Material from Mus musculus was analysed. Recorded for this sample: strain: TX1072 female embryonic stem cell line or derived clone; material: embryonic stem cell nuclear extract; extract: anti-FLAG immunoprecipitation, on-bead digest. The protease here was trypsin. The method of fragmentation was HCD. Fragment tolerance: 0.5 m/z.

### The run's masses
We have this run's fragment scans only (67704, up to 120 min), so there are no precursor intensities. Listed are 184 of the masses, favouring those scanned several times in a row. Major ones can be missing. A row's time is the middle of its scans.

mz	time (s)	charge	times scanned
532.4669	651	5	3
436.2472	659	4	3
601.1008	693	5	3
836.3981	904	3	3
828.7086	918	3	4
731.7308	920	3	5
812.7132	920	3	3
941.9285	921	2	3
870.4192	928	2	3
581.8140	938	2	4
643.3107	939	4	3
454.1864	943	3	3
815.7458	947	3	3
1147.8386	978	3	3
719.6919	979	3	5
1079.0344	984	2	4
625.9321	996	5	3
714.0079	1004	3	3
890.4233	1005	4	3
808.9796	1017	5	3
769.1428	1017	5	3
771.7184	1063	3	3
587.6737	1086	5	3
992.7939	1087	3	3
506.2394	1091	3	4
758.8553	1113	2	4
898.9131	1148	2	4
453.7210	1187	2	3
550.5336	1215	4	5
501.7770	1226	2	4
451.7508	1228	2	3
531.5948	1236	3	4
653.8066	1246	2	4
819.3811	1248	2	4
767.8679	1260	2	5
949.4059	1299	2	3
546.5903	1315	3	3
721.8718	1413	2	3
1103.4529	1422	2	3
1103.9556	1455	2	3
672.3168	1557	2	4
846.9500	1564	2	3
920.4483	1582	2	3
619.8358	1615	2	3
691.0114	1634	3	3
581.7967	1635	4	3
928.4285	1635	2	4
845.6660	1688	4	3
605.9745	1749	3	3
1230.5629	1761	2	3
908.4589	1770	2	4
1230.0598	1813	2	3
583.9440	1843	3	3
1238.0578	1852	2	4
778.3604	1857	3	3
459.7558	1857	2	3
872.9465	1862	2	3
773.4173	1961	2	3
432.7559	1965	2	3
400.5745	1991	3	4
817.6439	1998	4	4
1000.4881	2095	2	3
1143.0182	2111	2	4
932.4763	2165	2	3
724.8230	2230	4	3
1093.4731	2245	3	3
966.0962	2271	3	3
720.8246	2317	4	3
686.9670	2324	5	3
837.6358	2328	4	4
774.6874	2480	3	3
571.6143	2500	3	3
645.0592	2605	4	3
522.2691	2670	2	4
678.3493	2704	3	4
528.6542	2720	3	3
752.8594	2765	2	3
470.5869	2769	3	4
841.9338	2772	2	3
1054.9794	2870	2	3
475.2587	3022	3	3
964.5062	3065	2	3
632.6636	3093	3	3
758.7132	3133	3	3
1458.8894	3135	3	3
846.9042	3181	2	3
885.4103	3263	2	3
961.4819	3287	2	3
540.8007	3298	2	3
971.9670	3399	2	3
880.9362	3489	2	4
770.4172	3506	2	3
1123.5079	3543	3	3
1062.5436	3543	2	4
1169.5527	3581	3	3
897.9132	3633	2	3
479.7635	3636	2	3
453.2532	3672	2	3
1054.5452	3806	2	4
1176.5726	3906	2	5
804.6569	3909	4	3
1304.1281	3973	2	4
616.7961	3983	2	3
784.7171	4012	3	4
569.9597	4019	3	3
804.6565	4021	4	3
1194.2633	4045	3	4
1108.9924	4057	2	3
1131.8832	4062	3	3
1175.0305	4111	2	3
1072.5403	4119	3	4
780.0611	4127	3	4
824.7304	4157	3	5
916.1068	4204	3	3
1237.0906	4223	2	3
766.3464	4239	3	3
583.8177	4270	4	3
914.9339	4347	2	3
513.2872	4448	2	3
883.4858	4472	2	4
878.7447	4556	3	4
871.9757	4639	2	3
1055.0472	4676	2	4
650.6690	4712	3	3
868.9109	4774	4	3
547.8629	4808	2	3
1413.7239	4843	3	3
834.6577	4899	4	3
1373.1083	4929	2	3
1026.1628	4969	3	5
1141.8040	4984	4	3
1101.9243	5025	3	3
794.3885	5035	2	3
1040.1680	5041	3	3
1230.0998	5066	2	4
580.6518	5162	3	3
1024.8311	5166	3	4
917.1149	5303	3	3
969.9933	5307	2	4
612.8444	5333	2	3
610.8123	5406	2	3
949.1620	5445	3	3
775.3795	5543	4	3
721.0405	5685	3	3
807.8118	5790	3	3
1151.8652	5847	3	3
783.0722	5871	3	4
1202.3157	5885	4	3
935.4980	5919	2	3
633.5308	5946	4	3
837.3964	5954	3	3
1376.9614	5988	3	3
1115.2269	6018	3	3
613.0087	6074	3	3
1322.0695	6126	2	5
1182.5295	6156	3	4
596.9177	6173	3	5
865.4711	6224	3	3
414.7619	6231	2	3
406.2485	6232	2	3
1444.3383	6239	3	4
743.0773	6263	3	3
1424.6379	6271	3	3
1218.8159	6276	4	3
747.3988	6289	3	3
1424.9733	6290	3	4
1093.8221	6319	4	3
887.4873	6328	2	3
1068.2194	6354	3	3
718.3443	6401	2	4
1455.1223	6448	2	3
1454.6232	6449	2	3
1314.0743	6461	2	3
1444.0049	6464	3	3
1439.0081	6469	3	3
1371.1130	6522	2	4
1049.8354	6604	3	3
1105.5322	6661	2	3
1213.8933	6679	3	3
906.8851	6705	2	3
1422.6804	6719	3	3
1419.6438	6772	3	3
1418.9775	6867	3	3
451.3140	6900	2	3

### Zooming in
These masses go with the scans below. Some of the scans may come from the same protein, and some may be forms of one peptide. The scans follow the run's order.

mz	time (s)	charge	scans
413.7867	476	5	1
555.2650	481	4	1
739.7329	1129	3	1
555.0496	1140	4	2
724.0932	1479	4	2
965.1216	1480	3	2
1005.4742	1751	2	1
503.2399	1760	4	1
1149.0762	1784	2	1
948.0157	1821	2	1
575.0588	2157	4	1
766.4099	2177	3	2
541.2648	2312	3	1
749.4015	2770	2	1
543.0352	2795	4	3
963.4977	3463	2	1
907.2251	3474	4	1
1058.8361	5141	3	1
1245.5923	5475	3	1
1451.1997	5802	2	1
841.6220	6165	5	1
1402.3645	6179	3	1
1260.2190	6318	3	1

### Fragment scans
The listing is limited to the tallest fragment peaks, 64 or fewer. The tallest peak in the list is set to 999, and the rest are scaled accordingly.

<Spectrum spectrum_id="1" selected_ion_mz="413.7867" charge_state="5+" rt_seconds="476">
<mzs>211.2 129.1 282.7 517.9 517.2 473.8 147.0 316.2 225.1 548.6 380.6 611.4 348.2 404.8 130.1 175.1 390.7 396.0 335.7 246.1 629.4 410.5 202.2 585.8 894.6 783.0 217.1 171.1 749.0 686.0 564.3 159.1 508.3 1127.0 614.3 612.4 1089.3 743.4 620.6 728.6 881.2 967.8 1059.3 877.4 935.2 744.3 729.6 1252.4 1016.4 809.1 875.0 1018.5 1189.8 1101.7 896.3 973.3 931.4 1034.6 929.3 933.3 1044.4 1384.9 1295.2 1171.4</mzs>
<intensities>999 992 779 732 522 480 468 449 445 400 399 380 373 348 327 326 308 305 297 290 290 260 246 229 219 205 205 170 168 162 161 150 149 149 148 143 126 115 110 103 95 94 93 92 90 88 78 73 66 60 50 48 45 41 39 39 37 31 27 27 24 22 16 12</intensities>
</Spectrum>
Proposed peptides: {"HSSHDMLSHSWEGNRER": "99%"}
From: Tight junction protein 2 (Tjp2, Q9Z0U1)
Fragment assignments: 175.1 is y1, 316.2 is y5^2+, 473.8 is y7^2+, 585.8 is y9^2+, 629.4 is y10^2+, 686.0 is y11^2+, 809.1 is y13^2+, 225.1 is b2, 564.3 is b5, 282.7 is b5^2+, 348.2 is b6^2+, 404.8 is b7^2+, 881.2 is b15^2+, 743.4 is y6-NH3, 929.3 is y7-NH3, 1016.4 is y8-NH3, 517.2 is y8^2+ or b9^2+, 614.3 is y5-NH3 or y15^3+, 877.4 is y14^2+ or b8-H2O, 410.5 is prec-H2O^5+, 159.1 is imm. W

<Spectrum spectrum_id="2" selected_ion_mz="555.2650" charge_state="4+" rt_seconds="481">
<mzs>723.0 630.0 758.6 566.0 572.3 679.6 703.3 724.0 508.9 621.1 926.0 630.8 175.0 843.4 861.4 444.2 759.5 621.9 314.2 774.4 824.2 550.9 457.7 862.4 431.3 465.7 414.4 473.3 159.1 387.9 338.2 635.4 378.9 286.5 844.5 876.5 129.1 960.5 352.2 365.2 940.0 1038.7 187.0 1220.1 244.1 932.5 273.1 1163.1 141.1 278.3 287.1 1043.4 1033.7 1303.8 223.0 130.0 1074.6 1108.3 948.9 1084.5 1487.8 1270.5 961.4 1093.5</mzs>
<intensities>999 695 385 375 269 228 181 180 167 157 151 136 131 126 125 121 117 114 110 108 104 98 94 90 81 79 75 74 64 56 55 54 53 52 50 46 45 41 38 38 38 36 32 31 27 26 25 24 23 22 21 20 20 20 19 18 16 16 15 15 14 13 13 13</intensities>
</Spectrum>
Proposed peptides: {"SRAEQMASVQNAQRENAGDR": "99%"}
From: Tight junction protein 2 (Tjp2, Q9Z0U1)
Fragment assignments: 175.0 is y1, 473.3 is y8^2+, 508.9 is y9^2+, 566.0 is y10^2+, 630.0 is y11^2+, 679.6 is y12^2+, 723.0 is y13^2+, 758.6 is y14^2+, 824.2 is y15^2+, 635.4 is y17^3+, 244.1 is b2, 444.2 is b4, 572.3 is b5, 703.3 is b6, 352.2 is b6^2+, 774.4 is b7, 387.9 is b7^2+, 861.4 is b8, 431.3 is b8^2+, 960.5 is b9, 273.1 is y2-NH3, 843.4 is b8-H2O, 932.5 is a9, 550.9 is prec-H2O^4+, 844.5 is b8-H2O 13C, 961.4 is b9 13C

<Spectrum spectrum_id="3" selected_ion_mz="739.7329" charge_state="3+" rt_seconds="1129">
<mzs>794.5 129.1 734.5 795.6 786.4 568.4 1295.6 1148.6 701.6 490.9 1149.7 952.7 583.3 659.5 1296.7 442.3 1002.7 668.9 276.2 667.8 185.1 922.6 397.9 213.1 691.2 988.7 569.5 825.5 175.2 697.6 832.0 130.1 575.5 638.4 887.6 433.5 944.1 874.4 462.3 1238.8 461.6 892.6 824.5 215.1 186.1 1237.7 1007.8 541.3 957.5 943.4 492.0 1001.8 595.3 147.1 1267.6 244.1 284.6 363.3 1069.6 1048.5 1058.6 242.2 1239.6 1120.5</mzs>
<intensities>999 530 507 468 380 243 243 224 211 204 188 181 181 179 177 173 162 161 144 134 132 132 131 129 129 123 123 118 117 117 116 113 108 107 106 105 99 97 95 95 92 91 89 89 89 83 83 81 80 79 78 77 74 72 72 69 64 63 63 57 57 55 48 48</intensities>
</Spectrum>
Proposed peptides: {"DQLRDASPPPAFKPEPPKAR": "99%"}
From: Tight junction protein 2 (Tjp2, Q9Z0U1)
Fragment assignments: 175.2 is y1, 568.4 is y5, 284.6 is y5^2+, 697.6 is y6, 794.5 is y7, 397.9 is y7^2+, 922.6 is y8, 1069.6 is y9, 1237.7 is y11, 667.8 is y12^2+, 701.6 is y19^3+, 244.1 is b2, 786.4 is b7, 442.3 is b8^2+, 490.9 is b9^2+, 1148.6 is b11, 1295.6 is b12, 825.5 is b15^2+, 874.4 is b16^2+, 583.3 is b16^3+, 569.5 is y5 13C, 1149.7 is b11 13C, 1296.7 is b12 13C

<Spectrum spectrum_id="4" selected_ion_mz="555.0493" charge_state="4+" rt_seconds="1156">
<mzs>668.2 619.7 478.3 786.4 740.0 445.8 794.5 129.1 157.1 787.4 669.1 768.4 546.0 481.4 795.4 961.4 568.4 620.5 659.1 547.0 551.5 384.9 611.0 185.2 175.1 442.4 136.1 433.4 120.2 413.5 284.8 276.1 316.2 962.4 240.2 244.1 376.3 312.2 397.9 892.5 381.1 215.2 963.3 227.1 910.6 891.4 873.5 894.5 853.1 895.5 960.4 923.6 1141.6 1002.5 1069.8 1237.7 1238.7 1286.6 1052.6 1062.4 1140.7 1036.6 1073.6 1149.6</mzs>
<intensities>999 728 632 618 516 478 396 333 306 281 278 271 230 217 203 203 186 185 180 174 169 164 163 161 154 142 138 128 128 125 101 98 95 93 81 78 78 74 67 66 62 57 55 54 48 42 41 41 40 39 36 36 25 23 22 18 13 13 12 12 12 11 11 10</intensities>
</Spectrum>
Same neutral mass as scan 3, at another charge and at about the same time. Recurring here: that scan's y1, y5, y5^2+, y7, y7^2+, y9, y11 and y12^2+.
Proposed peptides: {"DQLRDASPPPAFKPEPPKAR": "99%"}
From: Tight junction protein 2 (Tjp2, Q9Z0U1)
Fragment assignments: 175.1 is y1, 568.4 is y5, 284.8 is y5^2+, 794.5 is y7, 397.9 is y7^2+, 1069.8 is y9, 1140.7 is y10, 381.1 is y10^3+, 1237.7 is y11, 619.7 is y11^2+, 413.5 is y11^3+, 668.2 is y12^2+, 445.8 is y12^3+, 478.3 is y13^3+, 853.1 is y16^2+, 244.1 is b2, 786.4 is b7, 442.4 is b8^2+, 157.1 is y1-H2O, 551.5 is y5-NH3, 227.1 is b2-NH3, 768.4 is b7-H2O, 659.1 is y12-H2O^2+ or y18^3+, 120.2 is imm. F, 787.4 is b7 13C, 1238.7 is y11 13C

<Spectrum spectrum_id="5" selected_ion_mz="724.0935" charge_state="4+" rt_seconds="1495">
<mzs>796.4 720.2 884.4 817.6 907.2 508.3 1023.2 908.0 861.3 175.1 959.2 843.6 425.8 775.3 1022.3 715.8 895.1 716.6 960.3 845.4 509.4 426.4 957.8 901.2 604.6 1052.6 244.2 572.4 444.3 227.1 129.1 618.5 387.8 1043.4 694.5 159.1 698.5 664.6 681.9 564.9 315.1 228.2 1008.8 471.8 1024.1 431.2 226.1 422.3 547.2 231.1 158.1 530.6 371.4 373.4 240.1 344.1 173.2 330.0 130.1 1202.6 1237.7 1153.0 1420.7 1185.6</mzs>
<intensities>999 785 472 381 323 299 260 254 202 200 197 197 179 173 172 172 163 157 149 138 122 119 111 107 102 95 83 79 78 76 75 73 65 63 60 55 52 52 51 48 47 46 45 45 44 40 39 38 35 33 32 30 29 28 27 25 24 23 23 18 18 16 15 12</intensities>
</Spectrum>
Relative to scan 2, the neutral mass is about 675.31 Da heavier. Recurring here: that scan's b2, b4, b5, b7^2+, b8, b8^2+ and y1.
Proposed peptides: {"SRAEQMASVQNAQRENAGDRADFWR": "99%"}
From: Tight junction protein 2 (Tjp2, Q9Z0U1)
Fragment assignments: 175.1 is y1, 508.3 is y3, 425.8 is y6^2+, 1022.3 is y8, 547.2 is y9^2+, 604.6 is y10^2+, 817.6 is y21^3+, 884.4 is y23^3+, 244.2 is b2, 315.1 is b3, 444.3 is b4, 572.4 is b5, 387.8 is b7^2+, 861.3 is b8, 431.2 is b8^2+, 1202.6 is b11, 843.6 is b15^2+, 901.2 is b16^2+, 796.4 is b22^3+, 907.2 is b24^3+, 344.1 is y2-NH3, 226.1 is b2-H2O, 227.1 is b2-NH3, 159.1 is imm. W, 509.4 is y3 13C

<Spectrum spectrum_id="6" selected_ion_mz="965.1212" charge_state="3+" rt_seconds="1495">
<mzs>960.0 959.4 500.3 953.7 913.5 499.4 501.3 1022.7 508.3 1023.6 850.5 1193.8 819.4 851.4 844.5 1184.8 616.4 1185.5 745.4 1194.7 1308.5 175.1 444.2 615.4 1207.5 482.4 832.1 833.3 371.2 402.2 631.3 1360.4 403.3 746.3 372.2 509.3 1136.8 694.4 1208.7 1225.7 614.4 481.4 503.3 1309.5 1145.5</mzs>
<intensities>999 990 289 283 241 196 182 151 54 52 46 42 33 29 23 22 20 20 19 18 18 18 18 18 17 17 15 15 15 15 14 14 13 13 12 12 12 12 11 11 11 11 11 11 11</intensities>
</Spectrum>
Proposed peptides: {"SRAEQMASVQNAQRENAGDRADFWR": "90%"}
From: Tight junction protein 2 (Tjp2, Q9Z0U1)
Fragment assignments: 508.3 is y3, 850.5 is y6, 1022.7 is b19^2+, 1193.8 is b22^2+, 1184.8 is b22-H2O^2+, 959.4 is prec-H2O^3+, 509.3 is y3 13C, 851.4 is y6 13C

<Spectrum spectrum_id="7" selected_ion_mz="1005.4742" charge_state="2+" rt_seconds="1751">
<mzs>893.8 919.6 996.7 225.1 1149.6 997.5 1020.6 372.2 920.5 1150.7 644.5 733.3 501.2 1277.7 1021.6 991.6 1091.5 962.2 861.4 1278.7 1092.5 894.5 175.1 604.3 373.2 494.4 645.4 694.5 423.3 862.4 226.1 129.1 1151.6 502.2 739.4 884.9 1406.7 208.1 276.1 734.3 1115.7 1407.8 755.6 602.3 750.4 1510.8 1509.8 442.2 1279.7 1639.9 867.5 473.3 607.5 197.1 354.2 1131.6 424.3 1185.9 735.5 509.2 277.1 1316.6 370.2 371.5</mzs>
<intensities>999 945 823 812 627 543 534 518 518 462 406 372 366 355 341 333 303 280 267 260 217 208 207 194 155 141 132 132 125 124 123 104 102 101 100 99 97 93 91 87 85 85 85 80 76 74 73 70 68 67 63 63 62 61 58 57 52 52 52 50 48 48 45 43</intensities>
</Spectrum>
Proposed peptides: {"SHFECEKETPQSLAFTR": "99%"}
From: Tight junction protein 2 (Tjp2, Q9Z0U1)
Fragment assignments: 175.1 is y1, 276.1 is y2, 423.3 is y3, 494.4 is y4, 607.5 is y5, 694.5 is y6, 919.6 is y8, 1020.6 is y9, 1149.6 is y10, 1277.7 is y11, 1406.7 is y12, 1509.8 is y13, 755.6 is y13^2+, 893.8 is y15^2+, 962.2 is y16^2+, 225.1 is b2, 372.2 is b3, 501.2 is b4, 604.3 is b5, 733.3 is b6, 861.4 is b7, 1091.5 is b9, 1316.6 is b11, 1131.6 is y10-H2O, 354.2 is b3-H2O, 197.1 is a2, 473.3 is a4, 996.7 is prec-H2O^2+, 373.2 is b3 13C, 502.2 is b4 13C, 734.3 is b6 13C, 862.4 is b7 13C, 920.5 is y8 13C, 1021.6 is y9 13C, 1092.5 is b9 13C, 1150.7 is y10 13C, 1278.7 is y11 13C, 1407.8 is y12 13C, 1510.8 is y13 13C

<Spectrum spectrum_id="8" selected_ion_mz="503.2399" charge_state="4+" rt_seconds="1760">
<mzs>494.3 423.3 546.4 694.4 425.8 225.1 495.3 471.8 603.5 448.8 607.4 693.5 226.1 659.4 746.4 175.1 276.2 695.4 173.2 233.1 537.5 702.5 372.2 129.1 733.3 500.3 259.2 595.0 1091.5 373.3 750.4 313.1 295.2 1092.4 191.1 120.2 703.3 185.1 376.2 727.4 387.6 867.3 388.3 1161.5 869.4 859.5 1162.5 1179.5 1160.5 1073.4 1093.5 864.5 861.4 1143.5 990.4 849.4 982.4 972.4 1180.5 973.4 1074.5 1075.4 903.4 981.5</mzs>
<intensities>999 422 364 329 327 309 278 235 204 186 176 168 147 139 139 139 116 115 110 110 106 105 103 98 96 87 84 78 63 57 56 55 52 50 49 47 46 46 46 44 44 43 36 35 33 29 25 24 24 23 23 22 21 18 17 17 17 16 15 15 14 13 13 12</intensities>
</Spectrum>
The same neutral mass as scan 7, in a different charge state and at about the same time. Recurring here: that scan's b7, b9, y1, y2, y3, y4, y5 and y6.
Proposed peptides: {"SHFECEKETPQSLAFTR": "99%"}
From: Tight junction protein 2 (Tjp2, Q9Z0U1)
Fragment assignments: 175.1 is y1, 276.2 is y2, 423.3 is y3, 494.3 is y4, 607.4 is y5, 694.4 is y6, 225.1 is b2, 372.2 is b3, 733.3 is b6, 861.4 is b7, 990.4 is b8, 1091.5 is b9, 546.4 is b9^2+, 595.0 is b10^2+, 702.5 is b12^2+, 259.2 is y2-NH3, 746.4 is y13-H2O^2+, 1073.4 is b9-H2O, 537.5 is b9-H2O^2+, 693.5 is b12-H2O^2+, 120.2 is imm. F, 495.3 is y4 13C, 695.4 is y6 13C, 1092.4 is b9 13C

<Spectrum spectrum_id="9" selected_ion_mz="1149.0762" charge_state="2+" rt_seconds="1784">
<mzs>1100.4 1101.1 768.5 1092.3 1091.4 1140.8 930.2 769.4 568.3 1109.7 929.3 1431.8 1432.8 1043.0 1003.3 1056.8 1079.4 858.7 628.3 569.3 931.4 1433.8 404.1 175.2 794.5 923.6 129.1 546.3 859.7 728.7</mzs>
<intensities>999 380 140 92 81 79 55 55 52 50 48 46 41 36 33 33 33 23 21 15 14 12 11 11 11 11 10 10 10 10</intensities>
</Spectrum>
Relative to scan 3, this peptide measures about 79.96 Da heavier. Recurring here: scan 3's y1, y5 and y7.
Proposed peptides: {"DQLRDAS[+79.9663]PPPAFKPEPPKAR": "85%"}
From: Tight junction protein 2 (Tjp2, Q9Z0U1)
Fragment assignments: 175.2 is y1, 568.3 is y5, 794.5 is y7, 1431.8 is y13, 1091.4 is y19^2+, 628.3 is b5, 768.5 is b7-H3PO4, 1100.4 is prec-H3PO4^2+, 569.3 is y5 13C, 769.4 is b7-H3PO4 13C, 1432.8 is y13 13C

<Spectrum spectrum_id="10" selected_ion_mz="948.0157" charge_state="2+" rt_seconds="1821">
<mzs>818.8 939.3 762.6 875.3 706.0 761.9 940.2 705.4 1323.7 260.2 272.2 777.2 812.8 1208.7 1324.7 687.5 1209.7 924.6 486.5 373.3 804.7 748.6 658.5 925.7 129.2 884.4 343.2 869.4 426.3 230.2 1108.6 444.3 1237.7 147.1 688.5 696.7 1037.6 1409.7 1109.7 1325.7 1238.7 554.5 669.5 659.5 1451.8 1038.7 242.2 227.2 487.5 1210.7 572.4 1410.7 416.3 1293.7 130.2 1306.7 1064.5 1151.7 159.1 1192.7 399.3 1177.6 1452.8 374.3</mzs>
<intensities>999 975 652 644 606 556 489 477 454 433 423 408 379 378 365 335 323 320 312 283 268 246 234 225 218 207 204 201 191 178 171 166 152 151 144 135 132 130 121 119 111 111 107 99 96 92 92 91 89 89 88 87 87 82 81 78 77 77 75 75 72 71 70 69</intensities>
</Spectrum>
Proposed peptides: {"TGLATKDGNLHEGDIILK": "99%"}
From: Tight junction protein 2 (Tjp2, Q9Z0U1)
Fragment assignments: 147.1 is y1, 260.2 is y2, 373.3 is y3, 486.5 is y4, 658.5 is y6, 924.6 is y8, 1037.6 is y9, 1151.7 is y10, 1208.7 is y11, 1323.7 is y12, 1451.8 is y13, 777.2 is y14^2+, 812.8 is y15^2+, 869.4 is y16^2+, 159.1 is b2, 272.2 is b3, 343.2 is b4, 444.3 is b5, 572.4 is b6, 687.5 is b7, 1108.6 is b11, 1237.7 is b12, 1409.7 is b14, 705.4 is b14^2+, 761.9 is b15^2+, 875.3 is b17^2+, 129.2 is y1-H2O, 242.2 is y2-H2O, 1306.7 is y12-NH3, 426.3 is b5-H2O, 554.5 is b6-H2O, 669.5 is b7-H2O, 416.3 is a5, 939.3 is prec-H2O^2+, 374.3 is y3 13C, 487.5 is y4 13C, 659.5 is y6 13C, 688.5 is b7 13C, 925.7 is y8 13C, 1038.7 is y9 13C, 1109.7 is b11 13C, 1209.7 is y11 13C, 1238.7 is b12 13C, 1324.7 is y12 13C, 1410.7 is b14 13C, 1452.8 is y13 13C

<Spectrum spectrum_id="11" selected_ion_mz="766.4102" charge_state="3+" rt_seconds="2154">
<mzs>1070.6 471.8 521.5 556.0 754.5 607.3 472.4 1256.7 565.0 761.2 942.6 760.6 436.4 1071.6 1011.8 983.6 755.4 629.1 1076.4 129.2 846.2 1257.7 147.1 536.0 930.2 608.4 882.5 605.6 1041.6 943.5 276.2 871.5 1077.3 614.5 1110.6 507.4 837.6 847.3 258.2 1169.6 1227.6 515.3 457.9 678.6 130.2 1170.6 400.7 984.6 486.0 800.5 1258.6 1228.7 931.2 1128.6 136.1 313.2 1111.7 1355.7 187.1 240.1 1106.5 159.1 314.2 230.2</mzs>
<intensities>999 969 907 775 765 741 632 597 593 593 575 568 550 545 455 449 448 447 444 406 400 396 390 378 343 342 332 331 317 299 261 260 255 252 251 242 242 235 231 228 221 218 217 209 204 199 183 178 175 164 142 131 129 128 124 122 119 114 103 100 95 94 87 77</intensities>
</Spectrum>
Proposed peptides: {"KSREDLAAAVSVSTKFPAYEK": "99%"}
From: Tight junction protein 2 (Tjp2, Q9Z0U1)
Fragment assignments: 147.1 is y1, 276.2 is y2, 607.3 is y5, 754.5 is y6, 882.5 is y7, 983.6 is y8, 1070.6 is y9, 536.0 is y9^2+, 1169.6 is y10, 1256.7 is y11, 629.1 is y11^2+, 1355.7 is y12, 678.6 is y12^2+, 800.5 is b7, 400.7 is b7^2+, 871.5 is b8, 436.4 is b8^2+, 942.6 is b9, 471.8 is b9^2+, 521.5 is b10^2+, 1128.6 is b11, 565.0 is b11^2+, 1227.6 is b12, 614.5 is b12^2+, 515.3 is b15^3+, 846.2 is b16^2+, 930.2 is b18^2+, 1011.8 is b19^2+, 1076.4 is b20^2+, 129.2 is y1-H2O, 258.2 is y2-H2O, 1110.6 is b11-H2O, 605.6 is b12-H2O^2+, 1041.6 is b10 or y19^2+, 760.6 is prec-H2O^3+, 136.1 is imm. Y, 608.4 is y5 13C, 755.4 is y6 13C, 943.5 is b9 13C, 984.6 is y8 13C, 1071.6 is y9 13C, 1111.7 is b11-H2O 13C, 1170.6 is y10 13C, 1228.7 is b12 13C, 1257.7 is y11 13C

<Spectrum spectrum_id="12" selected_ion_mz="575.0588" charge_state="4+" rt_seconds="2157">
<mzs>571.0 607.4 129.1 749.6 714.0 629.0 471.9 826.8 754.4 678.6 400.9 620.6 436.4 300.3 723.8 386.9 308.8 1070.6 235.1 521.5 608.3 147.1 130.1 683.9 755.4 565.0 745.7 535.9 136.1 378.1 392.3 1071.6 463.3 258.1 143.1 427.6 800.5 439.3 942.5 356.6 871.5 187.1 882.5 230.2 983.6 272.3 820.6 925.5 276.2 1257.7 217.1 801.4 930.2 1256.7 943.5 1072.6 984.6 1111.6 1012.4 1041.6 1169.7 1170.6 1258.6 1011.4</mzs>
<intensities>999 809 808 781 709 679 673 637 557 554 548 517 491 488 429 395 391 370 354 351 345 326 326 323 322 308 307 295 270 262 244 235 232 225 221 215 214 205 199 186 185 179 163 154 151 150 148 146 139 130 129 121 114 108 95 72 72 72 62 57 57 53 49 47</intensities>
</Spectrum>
Same neutral mass as scan 11, in a different charge state and at about the same time. Recurring here: that scan's y7, y8, y9, y9^2+, y10, y11, y11^2+ and y12^2+.
Proposed peptides: {"KSREDLAAAVSVSTKFPAYEK": "99%"}
From: Tight junction protein 2 (Tjp2, Q9Z0U1)
Fragment assignments: 147.1 is y1, 276.2 is y2, 439.3 is y3, 607.4 is y5, 754.4 is y6, 378.1 is y6^2+, 882.5 is y7, 983.6 is y8, 1070.6 is y9, 535.9 is y9^2+, 1169.7 is y10, 1256.7 is y11, 629.0 is y11^2+, 678.6 is y12^2+, 714.0 is y13^2+, 749.6 is y14^2+, 723.8 is y20^3+, 308.8 is b5^2+, 800.5 is b7, 400.9 is b7^2+, 871.5 is b8, 436.4 is b8^2+, 942.5 is b9, 471.9 is b9^2+, 521.5 is b10^2+, 565.0 is b11^2+, 930.2 is b18^2+, 1011.4 is b19^2+, 129.1 is y1-H2O, 258.1 is y2-H2O, 925.5 is b9-NH3, 1111.6 is b11-NH3, 136.1 is imm. Y, 608.3 is y5 13C, 755.4 is y6 13C, 801.4 is b7 13C, 943.5 is b9 13C, 984.6 is y8 13C, 1071.6 is y9 13C, 1170.6 is y10 13C

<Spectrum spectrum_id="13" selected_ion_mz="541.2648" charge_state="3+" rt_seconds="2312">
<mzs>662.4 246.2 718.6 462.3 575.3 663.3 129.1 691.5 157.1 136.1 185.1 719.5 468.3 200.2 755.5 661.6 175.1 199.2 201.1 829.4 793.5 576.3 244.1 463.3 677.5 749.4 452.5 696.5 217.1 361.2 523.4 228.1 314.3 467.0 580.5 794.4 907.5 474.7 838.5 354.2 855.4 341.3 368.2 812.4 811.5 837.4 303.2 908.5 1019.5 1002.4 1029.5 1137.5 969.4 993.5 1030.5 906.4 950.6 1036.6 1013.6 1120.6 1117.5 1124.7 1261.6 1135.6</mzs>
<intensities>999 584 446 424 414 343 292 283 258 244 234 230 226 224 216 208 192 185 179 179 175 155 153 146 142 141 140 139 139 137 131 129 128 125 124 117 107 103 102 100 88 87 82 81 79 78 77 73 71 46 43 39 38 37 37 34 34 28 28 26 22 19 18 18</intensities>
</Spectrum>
Proposed peptides: {"INGTVTENMSLTDAR": "99%"}
From: Tight junction protein 2 (Tjp2, Q9Z0U1)
Fragment assignments: 175.1 is y1, 246.2 is y2, 361.2 is y3, 462.3 is y4, 575.3 is y5, 662.4 is y6, 793.5 is y7, 907.5 is y8, 1036.6 is y9, 1137.5 is y10, 228.1 is b2, 829.4 is b8, 1261.6 is b12, 157.1 is y1-H2O, 1120.6 is y10-NH3, 368.2 is b4-H2O, 468.3 is b5-NH3, 811.5 is b8-H2O, 812.4 is b8-NH3, 1029.5 is b10-H2O, 200.2 is a2, 463.3 is y4 13C, 576.3 is y5 13C, 663.3 is y6 13C, 794.4 is y7 13C, 908.5 is y8 13C

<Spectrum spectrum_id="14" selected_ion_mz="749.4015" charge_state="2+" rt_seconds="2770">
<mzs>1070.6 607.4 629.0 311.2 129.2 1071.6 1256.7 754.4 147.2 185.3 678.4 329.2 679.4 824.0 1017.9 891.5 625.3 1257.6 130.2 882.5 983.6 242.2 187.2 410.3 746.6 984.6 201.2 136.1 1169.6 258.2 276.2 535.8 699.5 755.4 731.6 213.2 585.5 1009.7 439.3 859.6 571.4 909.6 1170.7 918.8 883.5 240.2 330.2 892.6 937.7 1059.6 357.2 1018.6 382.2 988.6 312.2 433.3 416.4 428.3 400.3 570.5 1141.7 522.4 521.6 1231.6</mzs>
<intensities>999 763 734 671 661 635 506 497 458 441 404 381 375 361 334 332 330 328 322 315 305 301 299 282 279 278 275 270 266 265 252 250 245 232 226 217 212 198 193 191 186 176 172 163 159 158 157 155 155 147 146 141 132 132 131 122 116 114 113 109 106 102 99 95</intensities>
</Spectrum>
Against scan 12, the neutral mass is about 799.42 Da lighter. Recurring here: that scan's y7, y8, y9, y9^2+, y10, y11, y11^2+ and y12^2+.
Proposed peptides: {"AAVSVSTKFPAYEK": "99%"}
From: Tight junction protein 2 (Tjp2, Q9Z0U1)
Fragment assignments: 147.2 is y1, 276.2 is y2, 439.3 is y3, 607.4 is y5, 754.4 is y6, 882.5 is y7, 983.6 is y8, 1070.6 is y9, 535.8 is y9^2+, 1169.6 is y10, 585.5 is y10^2+, 1256.7 is y11, 629.0 is y11^2+, 678.4 is y12^2+, 242.2 is b3, 329.2 is b4, 428.3 is b5, 891.5 is b9, 988.6 is b10, 1059.6 is b11, 129.2 is y1-H2O, 258.2 is y2-H2O, 311.2 is b4-H2O, 410.3 is b5-H2O, 400.3 is a5, 136.1 is imm. Y, 755.4 is y6 13C, 883.5 is y7 13C, 892.6 is b9 13C, 1071.6 is y9 13C, 1170.7 is y10 13C, 1257.6 is y11 13C

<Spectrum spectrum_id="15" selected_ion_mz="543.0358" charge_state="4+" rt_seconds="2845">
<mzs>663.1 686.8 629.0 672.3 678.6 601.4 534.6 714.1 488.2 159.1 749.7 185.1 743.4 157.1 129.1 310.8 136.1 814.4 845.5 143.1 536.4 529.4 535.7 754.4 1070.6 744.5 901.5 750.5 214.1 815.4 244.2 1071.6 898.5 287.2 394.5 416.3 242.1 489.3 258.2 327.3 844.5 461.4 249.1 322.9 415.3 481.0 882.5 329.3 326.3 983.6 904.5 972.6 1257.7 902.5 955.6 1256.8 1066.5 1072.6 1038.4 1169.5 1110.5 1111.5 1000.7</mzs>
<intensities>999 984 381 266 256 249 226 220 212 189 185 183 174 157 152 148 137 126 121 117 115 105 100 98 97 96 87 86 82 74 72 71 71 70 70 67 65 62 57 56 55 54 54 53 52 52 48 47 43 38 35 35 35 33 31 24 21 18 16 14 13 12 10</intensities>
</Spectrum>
Relative to scan 12, the neutral mass is about 128.09 Da lighter. Shared peaks include scan 12's y7, y8, y9, y11, y11^2+, y12^2+, y13^2+ and y14^2+. Shifted by that mass: scan 12's b7 to 672.3 (b6 here), b8 to 743.4 (b7 here), b9 to 814.4 (b8 here).
Proposed peptides: {"SREDLAAAVSVSTKFPAYEK": "99%"}
From: Tight junction protein 2 (Tjp2, Q9Z0U1)
Fragment assignments: 754.4 is y6, 882.5 is y7, 983.6 is y8, 1070.6 is y9, 1256.8 is y11, 629.0 is y11^2+, 678.6 is y12^2+, 714.1 is y13^2+, 749.7 is y14^2+, 244.2 is b2, 488.2 is b4, 601.4 is b5, 672.3 is b6, 743.4 is b7, 814.4 is b8, 129.1 is y1-H2O, 258.2 is y2-H2O, 136.1 is imm. Y, 489.3 is b4 13C, 744.5 is b7 13C, 815.4 is b8 13C, 1071.6 is y9 13C

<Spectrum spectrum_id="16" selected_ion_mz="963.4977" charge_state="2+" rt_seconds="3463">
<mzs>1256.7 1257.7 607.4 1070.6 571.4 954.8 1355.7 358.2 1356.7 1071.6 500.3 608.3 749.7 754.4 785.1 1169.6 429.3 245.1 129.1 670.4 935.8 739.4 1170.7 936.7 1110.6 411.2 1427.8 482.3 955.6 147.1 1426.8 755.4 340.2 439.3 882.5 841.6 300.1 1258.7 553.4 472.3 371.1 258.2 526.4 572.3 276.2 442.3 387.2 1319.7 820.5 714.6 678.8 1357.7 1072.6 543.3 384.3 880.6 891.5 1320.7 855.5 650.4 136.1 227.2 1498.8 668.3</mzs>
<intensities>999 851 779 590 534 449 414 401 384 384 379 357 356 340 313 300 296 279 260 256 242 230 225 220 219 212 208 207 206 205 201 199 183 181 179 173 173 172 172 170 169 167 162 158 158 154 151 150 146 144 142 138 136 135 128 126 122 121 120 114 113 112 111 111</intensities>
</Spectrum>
Compared with scan 15, the neutral mass is about 243.13 Da lighter. The peaks in common include scan 15's y6, y7, y9, y11 and y14^2+. Shifted by that mass: scan 15's b4 to 245.1 (b2 here), b5 to 358.2 (b3 here), b6 to 429.3 (b4 here), b7 to 500.3 (b5 here), b8 to 571.4 (b6 here).
Proposed peptides: {"EDLAAAVSVSTKFPAYEK": "99%"}
From: Tight junction protein 2 (Tjp2, Q9Z0U1)
Fragment assignments: 147.1 is y1, 276.2 is y2, 439.3 is y3, 607.4 is y5, 754.4 is y6, 882.5 is y7, 1070.6 is y9, 1169.6 is y10, 1256.7 is y11, 1355.7 is y12, 1426.8 is y13, 749.7 is y14^2+, 785.1 is y15^2+, 841.6 is y16^2+, 245.1 is b2, 358.2 is b3, 429.3 is b4, 500.3 is b5, 571.4 is b6, 670.4 is b7, 1319.7 is b13, 129.1 is y1-H2O, 258.2 is y2-H2O, 227.2 is b2-H2O, 340.2 is b3-H2O, 411.2 is b4-H2O, 482.3 is b5-H2O, 553.4 is b6-H2O, 739.4 is b8-H2O, 472.3 is a5, 543.3 is a6, 954.8 is prec-H2O^2+, 136.1 is imm. Y, 572.3 is b6 13C, 608.3 is y5 13C, 755.4 is y6 13C, 1071.6 is y9 13C, 1170.7 is y10 13C, 1257.7 is y11 13C, 1320.7 is b13 13C, 1356.7 is y12 13C, 1427.8 is y13 13C

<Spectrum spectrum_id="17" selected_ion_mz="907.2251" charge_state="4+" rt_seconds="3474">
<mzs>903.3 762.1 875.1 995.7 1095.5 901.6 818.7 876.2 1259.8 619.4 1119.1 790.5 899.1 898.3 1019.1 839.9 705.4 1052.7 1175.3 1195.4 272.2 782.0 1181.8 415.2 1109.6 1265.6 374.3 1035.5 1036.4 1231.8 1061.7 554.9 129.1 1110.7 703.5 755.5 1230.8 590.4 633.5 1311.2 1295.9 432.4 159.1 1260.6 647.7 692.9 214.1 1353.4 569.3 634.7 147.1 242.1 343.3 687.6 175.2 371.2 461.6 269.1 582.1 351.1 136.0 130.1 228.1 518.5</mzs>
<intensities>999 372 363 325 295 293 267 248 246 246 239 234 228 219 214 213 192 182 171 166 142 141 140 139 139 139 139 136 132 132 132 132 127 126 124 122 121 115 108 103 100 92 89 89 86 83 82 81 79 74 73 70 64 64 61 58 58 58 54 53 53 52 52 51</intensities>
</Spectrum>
Against scan 10, the neutral mass is about 1730.85 Da heavier. Recurring here: that scan's b2, b3, b4, b14^2+, b17^2+ and y1.
Proposed peptides: {"TGLATKDGNLHEGDIILKINGTVTENMSLTDARK": "99%"}
From: Tight junction protein 2 (Tjp2, Q9Z0U1)
Fragment assignments: 147.1 is y1, 374.3 is y3, 590.4 is y5, 703.5 is y6, 790.5 is y7, 461.6 is y8^2+, 1035.5 is y9, 518.5 is y9^2+, 1265.6 is y11, 633.5 is y11^2+, 1195.4 is y22^2+, 1259.8 is y23^2+, 1019.1 is y28^3+, 1061.7 is y29^3+, 1095.5 is y30^3+, 1119.1 is y31^3+, 159.1 is b2, 272.2 is b3, 343.3 is b4, 554.9 is b11^2+, 619.4 is b12^2+, 705.4 is b14^2+, 818.7 is b16^2+, 875.1 is b17^2+, 995.7 is b19^2+, 1231.8 is b24^2+, 1353.4 is b26^2+, 129.1 is y1-H2O, 762.1 is b15^2+ or y14^2+, 1052.7 is y19^2+ or b20^2+

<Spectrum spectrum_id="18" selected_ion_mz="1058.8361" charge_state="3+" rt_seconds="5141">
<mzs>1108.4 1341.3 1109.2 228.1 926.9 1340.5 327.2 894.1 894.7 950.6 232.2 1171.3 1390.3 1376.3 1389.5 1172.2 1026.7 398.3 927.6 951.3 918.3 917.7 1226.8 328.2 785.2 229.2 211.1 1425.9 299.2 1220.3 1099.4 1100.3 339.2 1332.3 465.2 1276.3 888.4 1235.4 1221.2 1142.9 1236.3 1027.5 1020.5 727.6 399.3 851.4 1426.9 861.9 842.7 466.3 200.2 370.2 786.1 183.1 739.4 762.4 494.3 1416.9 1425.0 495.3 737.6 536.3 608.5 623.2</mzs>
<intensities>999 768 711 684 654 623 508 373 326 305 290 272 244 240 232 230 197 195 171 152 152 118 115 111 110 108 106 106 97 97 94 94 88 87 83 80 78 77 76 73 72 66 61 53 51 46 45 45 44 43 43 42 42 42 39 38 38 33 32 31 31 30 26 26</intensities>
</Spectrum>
Proposed peptides: {"VQVAPLQGS[+79.9663]PPLSHDDRGFEVIEEFDGR": "65%", "VQVAPLQGSPPLS[+79.9663]HDDRGFEVIEEFDGR": "15%"}
From: Tight junction protein 2 (Tjp2, Q9Z0U1)
Fragment assignments for the first candidate: 232.2 is y2, 494.3 is y4, 623.2 is y5, 727.6 is y12^2+, 785.2 is y13^2+, 842.7 is y14^2+, 1108.4 is y19^2+, 739.4 is y19^3+, 1220.3 is y21^2+, 1340.5 is y23^2+, 1389.5 is y24^2+, 926.9 is y24^3+, 228.1 is b2, 327.2 is b3, 398.3 is b4, 608.5 is b6, 1341.3 is b24^2+, 894.7 is b24^3+, 1142.9 is y20-H3PO4^2+, 1171.3 is y21-H3PO4^2+, 1235.4 is y22-H3PO4^2+, 917.7 is y25-H3PO4^3+, 211.1 is b2-NH3, 200.2 is a2, 299.2 is a3, 370.2 is a4, 894.1 is y23^3+ or y24-H3PO4^3+, 950.6 is y25^3+ or y26-H3PO4^3+, 1332.3 is b24-H2O^2+ or y23-NH3^2+, 399.3 is b4 13C

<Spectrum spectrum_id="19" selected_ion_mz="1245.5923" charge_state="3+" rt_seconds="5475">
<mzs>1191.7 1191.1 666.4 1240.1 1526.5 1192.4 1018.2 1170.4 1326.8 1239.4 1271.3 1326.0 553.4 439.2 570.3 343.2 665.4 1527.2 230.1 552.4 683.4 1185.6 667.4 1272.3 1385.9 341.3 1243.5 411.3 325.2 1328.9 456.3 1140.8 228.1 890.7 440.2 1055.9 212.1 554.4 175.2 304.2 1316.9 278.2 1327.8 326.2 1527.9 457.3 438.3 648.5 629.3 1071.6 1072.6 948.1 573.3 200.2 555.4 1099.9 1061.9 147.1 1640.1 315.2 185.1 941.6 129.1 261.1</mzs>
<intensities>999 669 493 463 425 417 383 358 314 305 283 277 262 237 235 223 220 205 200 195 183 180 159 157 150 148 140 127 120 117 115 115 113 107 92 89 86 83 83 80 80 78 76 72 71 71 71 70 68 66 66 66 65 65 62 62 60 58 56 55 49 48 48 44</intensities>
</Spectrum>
Proposed peptides: {"QTLINIPALN[+0.9840]DSDSEVEDISEIESNRSFSPEER": "30%", "QTLINIPALNDSDSEVEDISEIESNRSFSPEER at M+1": "30%", "QTLINIPALNDSDSEVEDISEIESN[+0.9840]RSFSPEER": "20%"}
From: Tight junction protein 2 (Tjp2, Q9Z0U1), if the peptide is right
Fragment assignments for the first candidate: 175.2 is y1, 304.2 is y2, 890.7 is y15^2+, 948.1 is y16^2+, 1061.9 is y18^2+, 1170.4 is y20^2+, 1271.3 is y22^2+, 1328.9 is y23^2+, 1526.5 is y27^2+, 1018.2 is y27^3+, 1055.9 is y28^3+, 230.1 is b2, 343.2 is b3, 456.3 is b4, 570.3 is b5, 683.4 is b6, 212.1 is b2-H2O, 325.2 is b3-H2O, 438.3 is b4-H2O, 439.2 is b4-NH3, 552.4 is b5-H2O, 553.4 is b5-NH3, 665.4 is b6-H2O, 666.4 is b6-NH3, 315.2 is a3, 1240.1 is prec-H2O^3+, 440.2 is b4-NH3 13C, 554.4 is b5-NH3 13C, 667.4 is b6-NH3 13C

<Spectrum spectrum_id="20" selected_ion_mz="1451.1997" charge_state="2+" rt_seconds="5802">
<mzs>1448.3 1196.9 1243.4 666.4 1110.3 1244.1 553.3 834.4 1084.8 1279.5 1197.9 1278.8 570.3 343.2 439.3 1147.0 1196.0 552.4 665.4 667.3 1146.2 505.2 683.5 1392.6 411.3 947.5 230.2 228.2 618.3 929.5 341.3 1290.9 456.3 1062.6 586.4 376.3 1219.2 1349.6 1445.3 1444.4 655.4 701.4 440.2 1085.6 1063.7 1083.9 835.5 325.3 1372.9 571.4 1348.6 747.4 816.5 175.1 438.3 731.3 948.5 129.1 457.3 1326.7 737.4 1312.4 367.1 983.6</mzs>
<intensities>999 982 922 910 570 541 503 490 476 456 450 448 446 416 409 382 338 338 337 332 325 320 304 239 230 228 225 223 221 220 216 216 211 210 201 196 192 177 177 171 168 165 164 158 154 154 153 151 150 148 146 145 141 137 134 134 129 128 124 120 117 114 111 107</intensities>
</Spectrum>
Proposed peptides: {"QTLINIPALNDSDSEVEDISEIESNR": "99%"}
From: Tight junction protein 2 (Tjp2, Q9Z0U1)
Fragment assignments: 175.1 is y1, 376.3 is y3, 505.2 is y4, 618.3 is y5, 747.4 is y6, 834.4 is y7, 947.5 is y8, 1062.6 is y9, 1110.3 is y20^2+, 230.2 is b2, 343.2 is b3, 456.3 is b4, 570.3 is b5, 683.5 is b6, 929.5 is y8-H2O, 325.3 is b3-H2O, 438.3 is b4-H2O, 439.3 is b4-NH3, 552.4 is b5-H2O, 553.3 is b5-NH3, 665.4 is b6-H2O, 666.4 is b6-NH3, 655.4 is a6, 440.2 is b4-NH3 13C, 571.4 is b5 13C, 667.3 is b6-NH3 13C, 835.5 is y7 13C, 948.5 is y8 13C, 1063.7 is y9 13C

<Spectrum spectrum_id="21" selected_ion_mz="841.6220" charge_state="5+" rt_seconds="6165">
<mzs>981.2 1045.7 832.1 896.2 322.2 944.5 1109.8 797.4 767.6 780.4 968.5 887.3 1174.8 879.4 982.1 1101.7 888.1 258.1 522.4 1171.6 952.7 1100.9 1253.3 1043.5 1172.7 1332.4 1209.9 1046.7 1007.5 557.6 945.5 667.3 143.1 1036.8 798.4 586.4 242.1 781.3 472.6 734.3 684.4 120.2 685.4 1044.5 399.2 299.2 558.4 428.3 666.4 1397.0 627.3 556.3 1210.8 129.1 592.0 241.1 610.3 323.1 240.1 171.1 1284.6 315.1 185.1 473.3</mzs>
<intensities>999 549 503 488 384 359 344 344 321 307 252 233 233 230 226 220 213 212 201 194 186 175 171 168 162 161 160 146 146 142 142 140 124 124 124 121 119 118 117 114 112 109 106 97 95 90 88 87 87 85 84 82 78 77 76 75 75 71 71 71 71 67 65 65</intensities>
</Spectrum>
Proposed peptides: {"LAGGNDVGIFVAGIQEGTSAEQEGLQEGDQILKVNTQDFR": "99%"}
From: Tight junction protein 2 (Tjp2, Q9Z0U1)
Fragment assignments: 322.2 is y2, 666.4 is y5, 780.4 is y6, 879.4 is y7, 1007.5 is y8, 767.6 is y13^2+, 832.1 is y14^2+, 896.2 is y15^2+, 952.7 is y16^2+, 981.2 is y17^2+, 1045.7 is y18^2+, 1109.8 is y19^2+, 1209.9 is y21^2+, 1253.3 is y22^2+, 1332.4 is y24^2+, 1397.0 is y25^2+, 185.1 is b2, 242.1 is b3, 299.2 is b4, 627.3 is b7, 684.4 is b8, 797.4 is b9, 399.2 is b9^2+, 944.5 is b10, 1043.5 is b11, 522.4 is b11^2+, 1171.6 is b13, 586.4 is b13^2+, 1284.6 is b14, 610.3 is b7-NH3, 667.3 is b8-NH3, 120.2 is imm. F, 781.3 is y6 13C, 798.4 is b9 13C, 945.5 is b10 13C, 1044.5 is b11 13C, 1172.7 is b13 13C

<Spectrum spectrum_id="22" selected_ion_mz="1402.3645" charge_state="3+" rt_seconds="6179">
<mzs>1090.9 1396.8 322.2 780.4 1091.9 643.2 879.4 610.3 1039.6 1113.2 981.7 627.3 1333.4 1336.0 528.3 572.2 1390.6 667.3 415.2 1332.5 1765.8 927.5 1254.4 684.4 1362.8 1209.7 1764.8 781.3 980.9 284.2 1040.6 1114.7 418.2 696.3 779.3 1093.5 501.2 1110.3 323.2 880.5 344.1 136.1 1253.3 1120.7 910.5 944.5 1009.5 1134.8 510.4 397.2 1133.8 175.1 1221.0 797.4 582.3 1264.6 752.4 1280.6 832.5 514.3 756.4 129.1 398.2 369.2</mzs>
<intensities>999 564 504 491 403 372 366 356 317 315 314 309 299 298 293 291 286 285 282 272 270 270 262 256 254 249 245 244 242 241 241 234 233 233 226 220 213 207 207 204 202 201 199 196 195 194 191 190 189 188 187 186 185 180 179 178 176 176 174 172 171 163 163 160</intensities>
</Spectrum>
Proposed peptides: {"LAGGNDVGIFVAGIQEGTSAEQEGLQEGDQILKVNTQDFR at M+1": "55%", "LAGGNDVGIFVAGIQEGTSAEQEGLQEGDQ[+0.9840]ILKVNTQDFR": "15%", "LAGGNDVGIFVAGIQEGTSAEQEGLQEGDQILKVNTQ[+0.9840]DFR": "10%"}
From: Tight junction protein 2 (Tjp2, Q9Z0U1)
Fragment assignments for the first candidate: 175.1 is y1, 322.2 is y2, 780.4 is y6, 879.4 is y7, 1120.7 is y9, 1209.7 is y21^2+, 1253.3 is y22^2+, 1332.5 is y24^2+, 1396.8 is y25^2+, 1264.6 is y35^3+, 528.3 is b6, 627.3 is b7, 684.4 is b8, 797.4 is b9, 944.5 is b10, 1114.7 is b12, 610.3 is b7-NH3, 667.3 is b8-NH3, 927.5 is b10-NH3, 781.3 is y6 13C, 880.5 is y7 13C

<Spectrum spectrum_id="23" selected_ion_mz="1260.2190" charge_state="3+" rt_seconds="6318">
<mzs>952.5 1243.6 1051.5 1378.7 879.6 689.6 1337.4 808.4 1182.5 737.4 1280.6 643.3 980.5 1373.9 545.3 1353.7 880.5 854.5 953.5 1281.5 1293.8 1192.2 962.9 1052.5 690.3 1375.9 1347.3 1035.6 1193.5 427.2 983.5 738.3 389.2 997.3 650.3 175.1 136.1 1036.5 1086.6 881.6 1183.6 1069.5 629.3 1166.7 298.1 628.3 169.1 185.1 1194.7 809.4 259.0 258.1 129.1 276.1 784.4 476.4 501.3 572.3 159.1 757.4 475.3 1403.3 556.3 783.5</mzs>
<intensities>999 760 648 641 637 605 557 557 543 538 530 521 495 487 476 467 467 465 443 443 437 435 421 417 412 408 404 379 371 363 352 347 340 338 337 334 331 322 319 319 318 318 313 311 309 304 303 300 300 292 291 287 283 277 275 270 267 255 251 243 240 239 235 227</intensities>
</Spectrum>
Proposed peptides: {"LISDFEDTDGEGGAYTDNELEEPAEEPLVSS[+79.9663]ITR": "50%", "LISDFEDTDGEGGAYTDNELEEPAEEPLVS[+79.9663]SITR": "35%"}
From: Tight junction protein 2 (Tjp2, Q9Z0U1)
Fragment assignments for the first candidate: 175.1 is y1, 276.1 is y2, 389.2 is y3, 556.3 is y4, 643.3 is y5, 952.5 is y8, 1378.7 is y12, 997.3 is y17^2+, 258.1 is y2-H2O, 259.0 is y2-NH3, 545.3 is y5-H3PO4, 757.4 is y7-H3PO4, 854.5 is y8-H3PO4, 983.5 is y9-H3PO4, 1192.2 is b22-H2O^2+, 136.1 is imm. Y, 953.5 is y8 13C

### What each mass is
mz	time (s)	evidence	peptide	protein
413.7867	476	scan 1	HSSHDMLSHSWEGNRER	Tjp2
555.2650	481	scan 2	SRAEQMASVQNAQRENAGDR	Tjp2
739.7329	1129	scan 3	DQLRDASPPPAFKPEPPKAR	Tjp2
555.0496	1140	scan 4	DQLRDASPPPAFKPEPPKAR	Tjp2
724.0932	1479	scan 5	SRAEQMASVQNAQRENAGDRADFWR	Tjp2
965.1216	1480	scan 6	SRAEQMASVQNAQRENAGDRADFWR	Tjp2
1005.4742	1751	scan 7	SHFECEKETPQSLAFTR	Tjp2
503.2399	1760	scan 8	SHFECEKETPQSLAFTR	Tjp2
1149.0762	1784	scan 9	DQLRDAS[+79.9663]PPPAFKPEPPKAR	Tjp2
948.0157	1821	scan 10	TGLATKDGNLHEGDIILK	Tjp2
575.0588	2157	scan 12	KSREDLAAAVSVSTKFPAYEK	Tjp2
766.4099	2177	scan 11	KSREDLAAAVSVSTKFPAYEK	Tjp2
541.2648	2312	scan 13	INGTVTENMSLTDAR	Tjp2
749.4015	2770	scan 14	AAVSVSTKFPAYEK	Tjp2
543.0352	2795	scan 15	SREDLAAAVSVSTKFPAYEK	Tjp2
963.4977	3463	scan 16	EDLAAAVSVSTKFPAYEK	Tjp2
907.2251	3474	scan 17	TGLATKDGNLHEGDIILKINGTVTENMSLTDARK	Tjp2
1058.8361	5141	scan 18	VQVAPLQGS[+79.9663]PPLSHDDRGFEVIEEFDGR (site uncertain)	Tjp2
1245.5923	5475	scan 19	QTLINIPALN[+0.9840]DSDSEVEDISEIESNRSFSPEER (only a guess)	Tjp2, if the peptide is right
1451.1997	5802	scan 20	QTLINIPALNDSDSEVEDISEIESNR	Tjp2
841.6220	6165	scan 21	LAGGNDVGIFVAGIQEGTSAEQEGLQEGDQILKVNTQDFR	Tjp2
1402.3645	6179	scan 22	LAGGNDVGIFVAGIQEGTSAEQEGLQEGDQILKVNTQDFR at M+1 (modification uncertain)	Tjp2
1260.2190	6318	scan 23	LISDFEDTDGEGGAYTDNELEEPAEEPLVSS[+79.9663]ITR (site uncertain)	Tjp2

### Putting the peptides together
- Scans 1, 2, 3, 4, 5, 6, 7, 8, 9, 10, 11, 12, 13, 14, 15, 16, 17, 18, 20, 21, 22 and 23: 16 peptides of Tight junction protein 2 (Tjp2, Q9Z0U1). These scans cover residues 99-126, 138-154, 315-348, 367-392, 505-544, 591-607, 643-667, 683-703, 900-933 and 962-981 of its 1167 residues. Scan 19 may belong here too.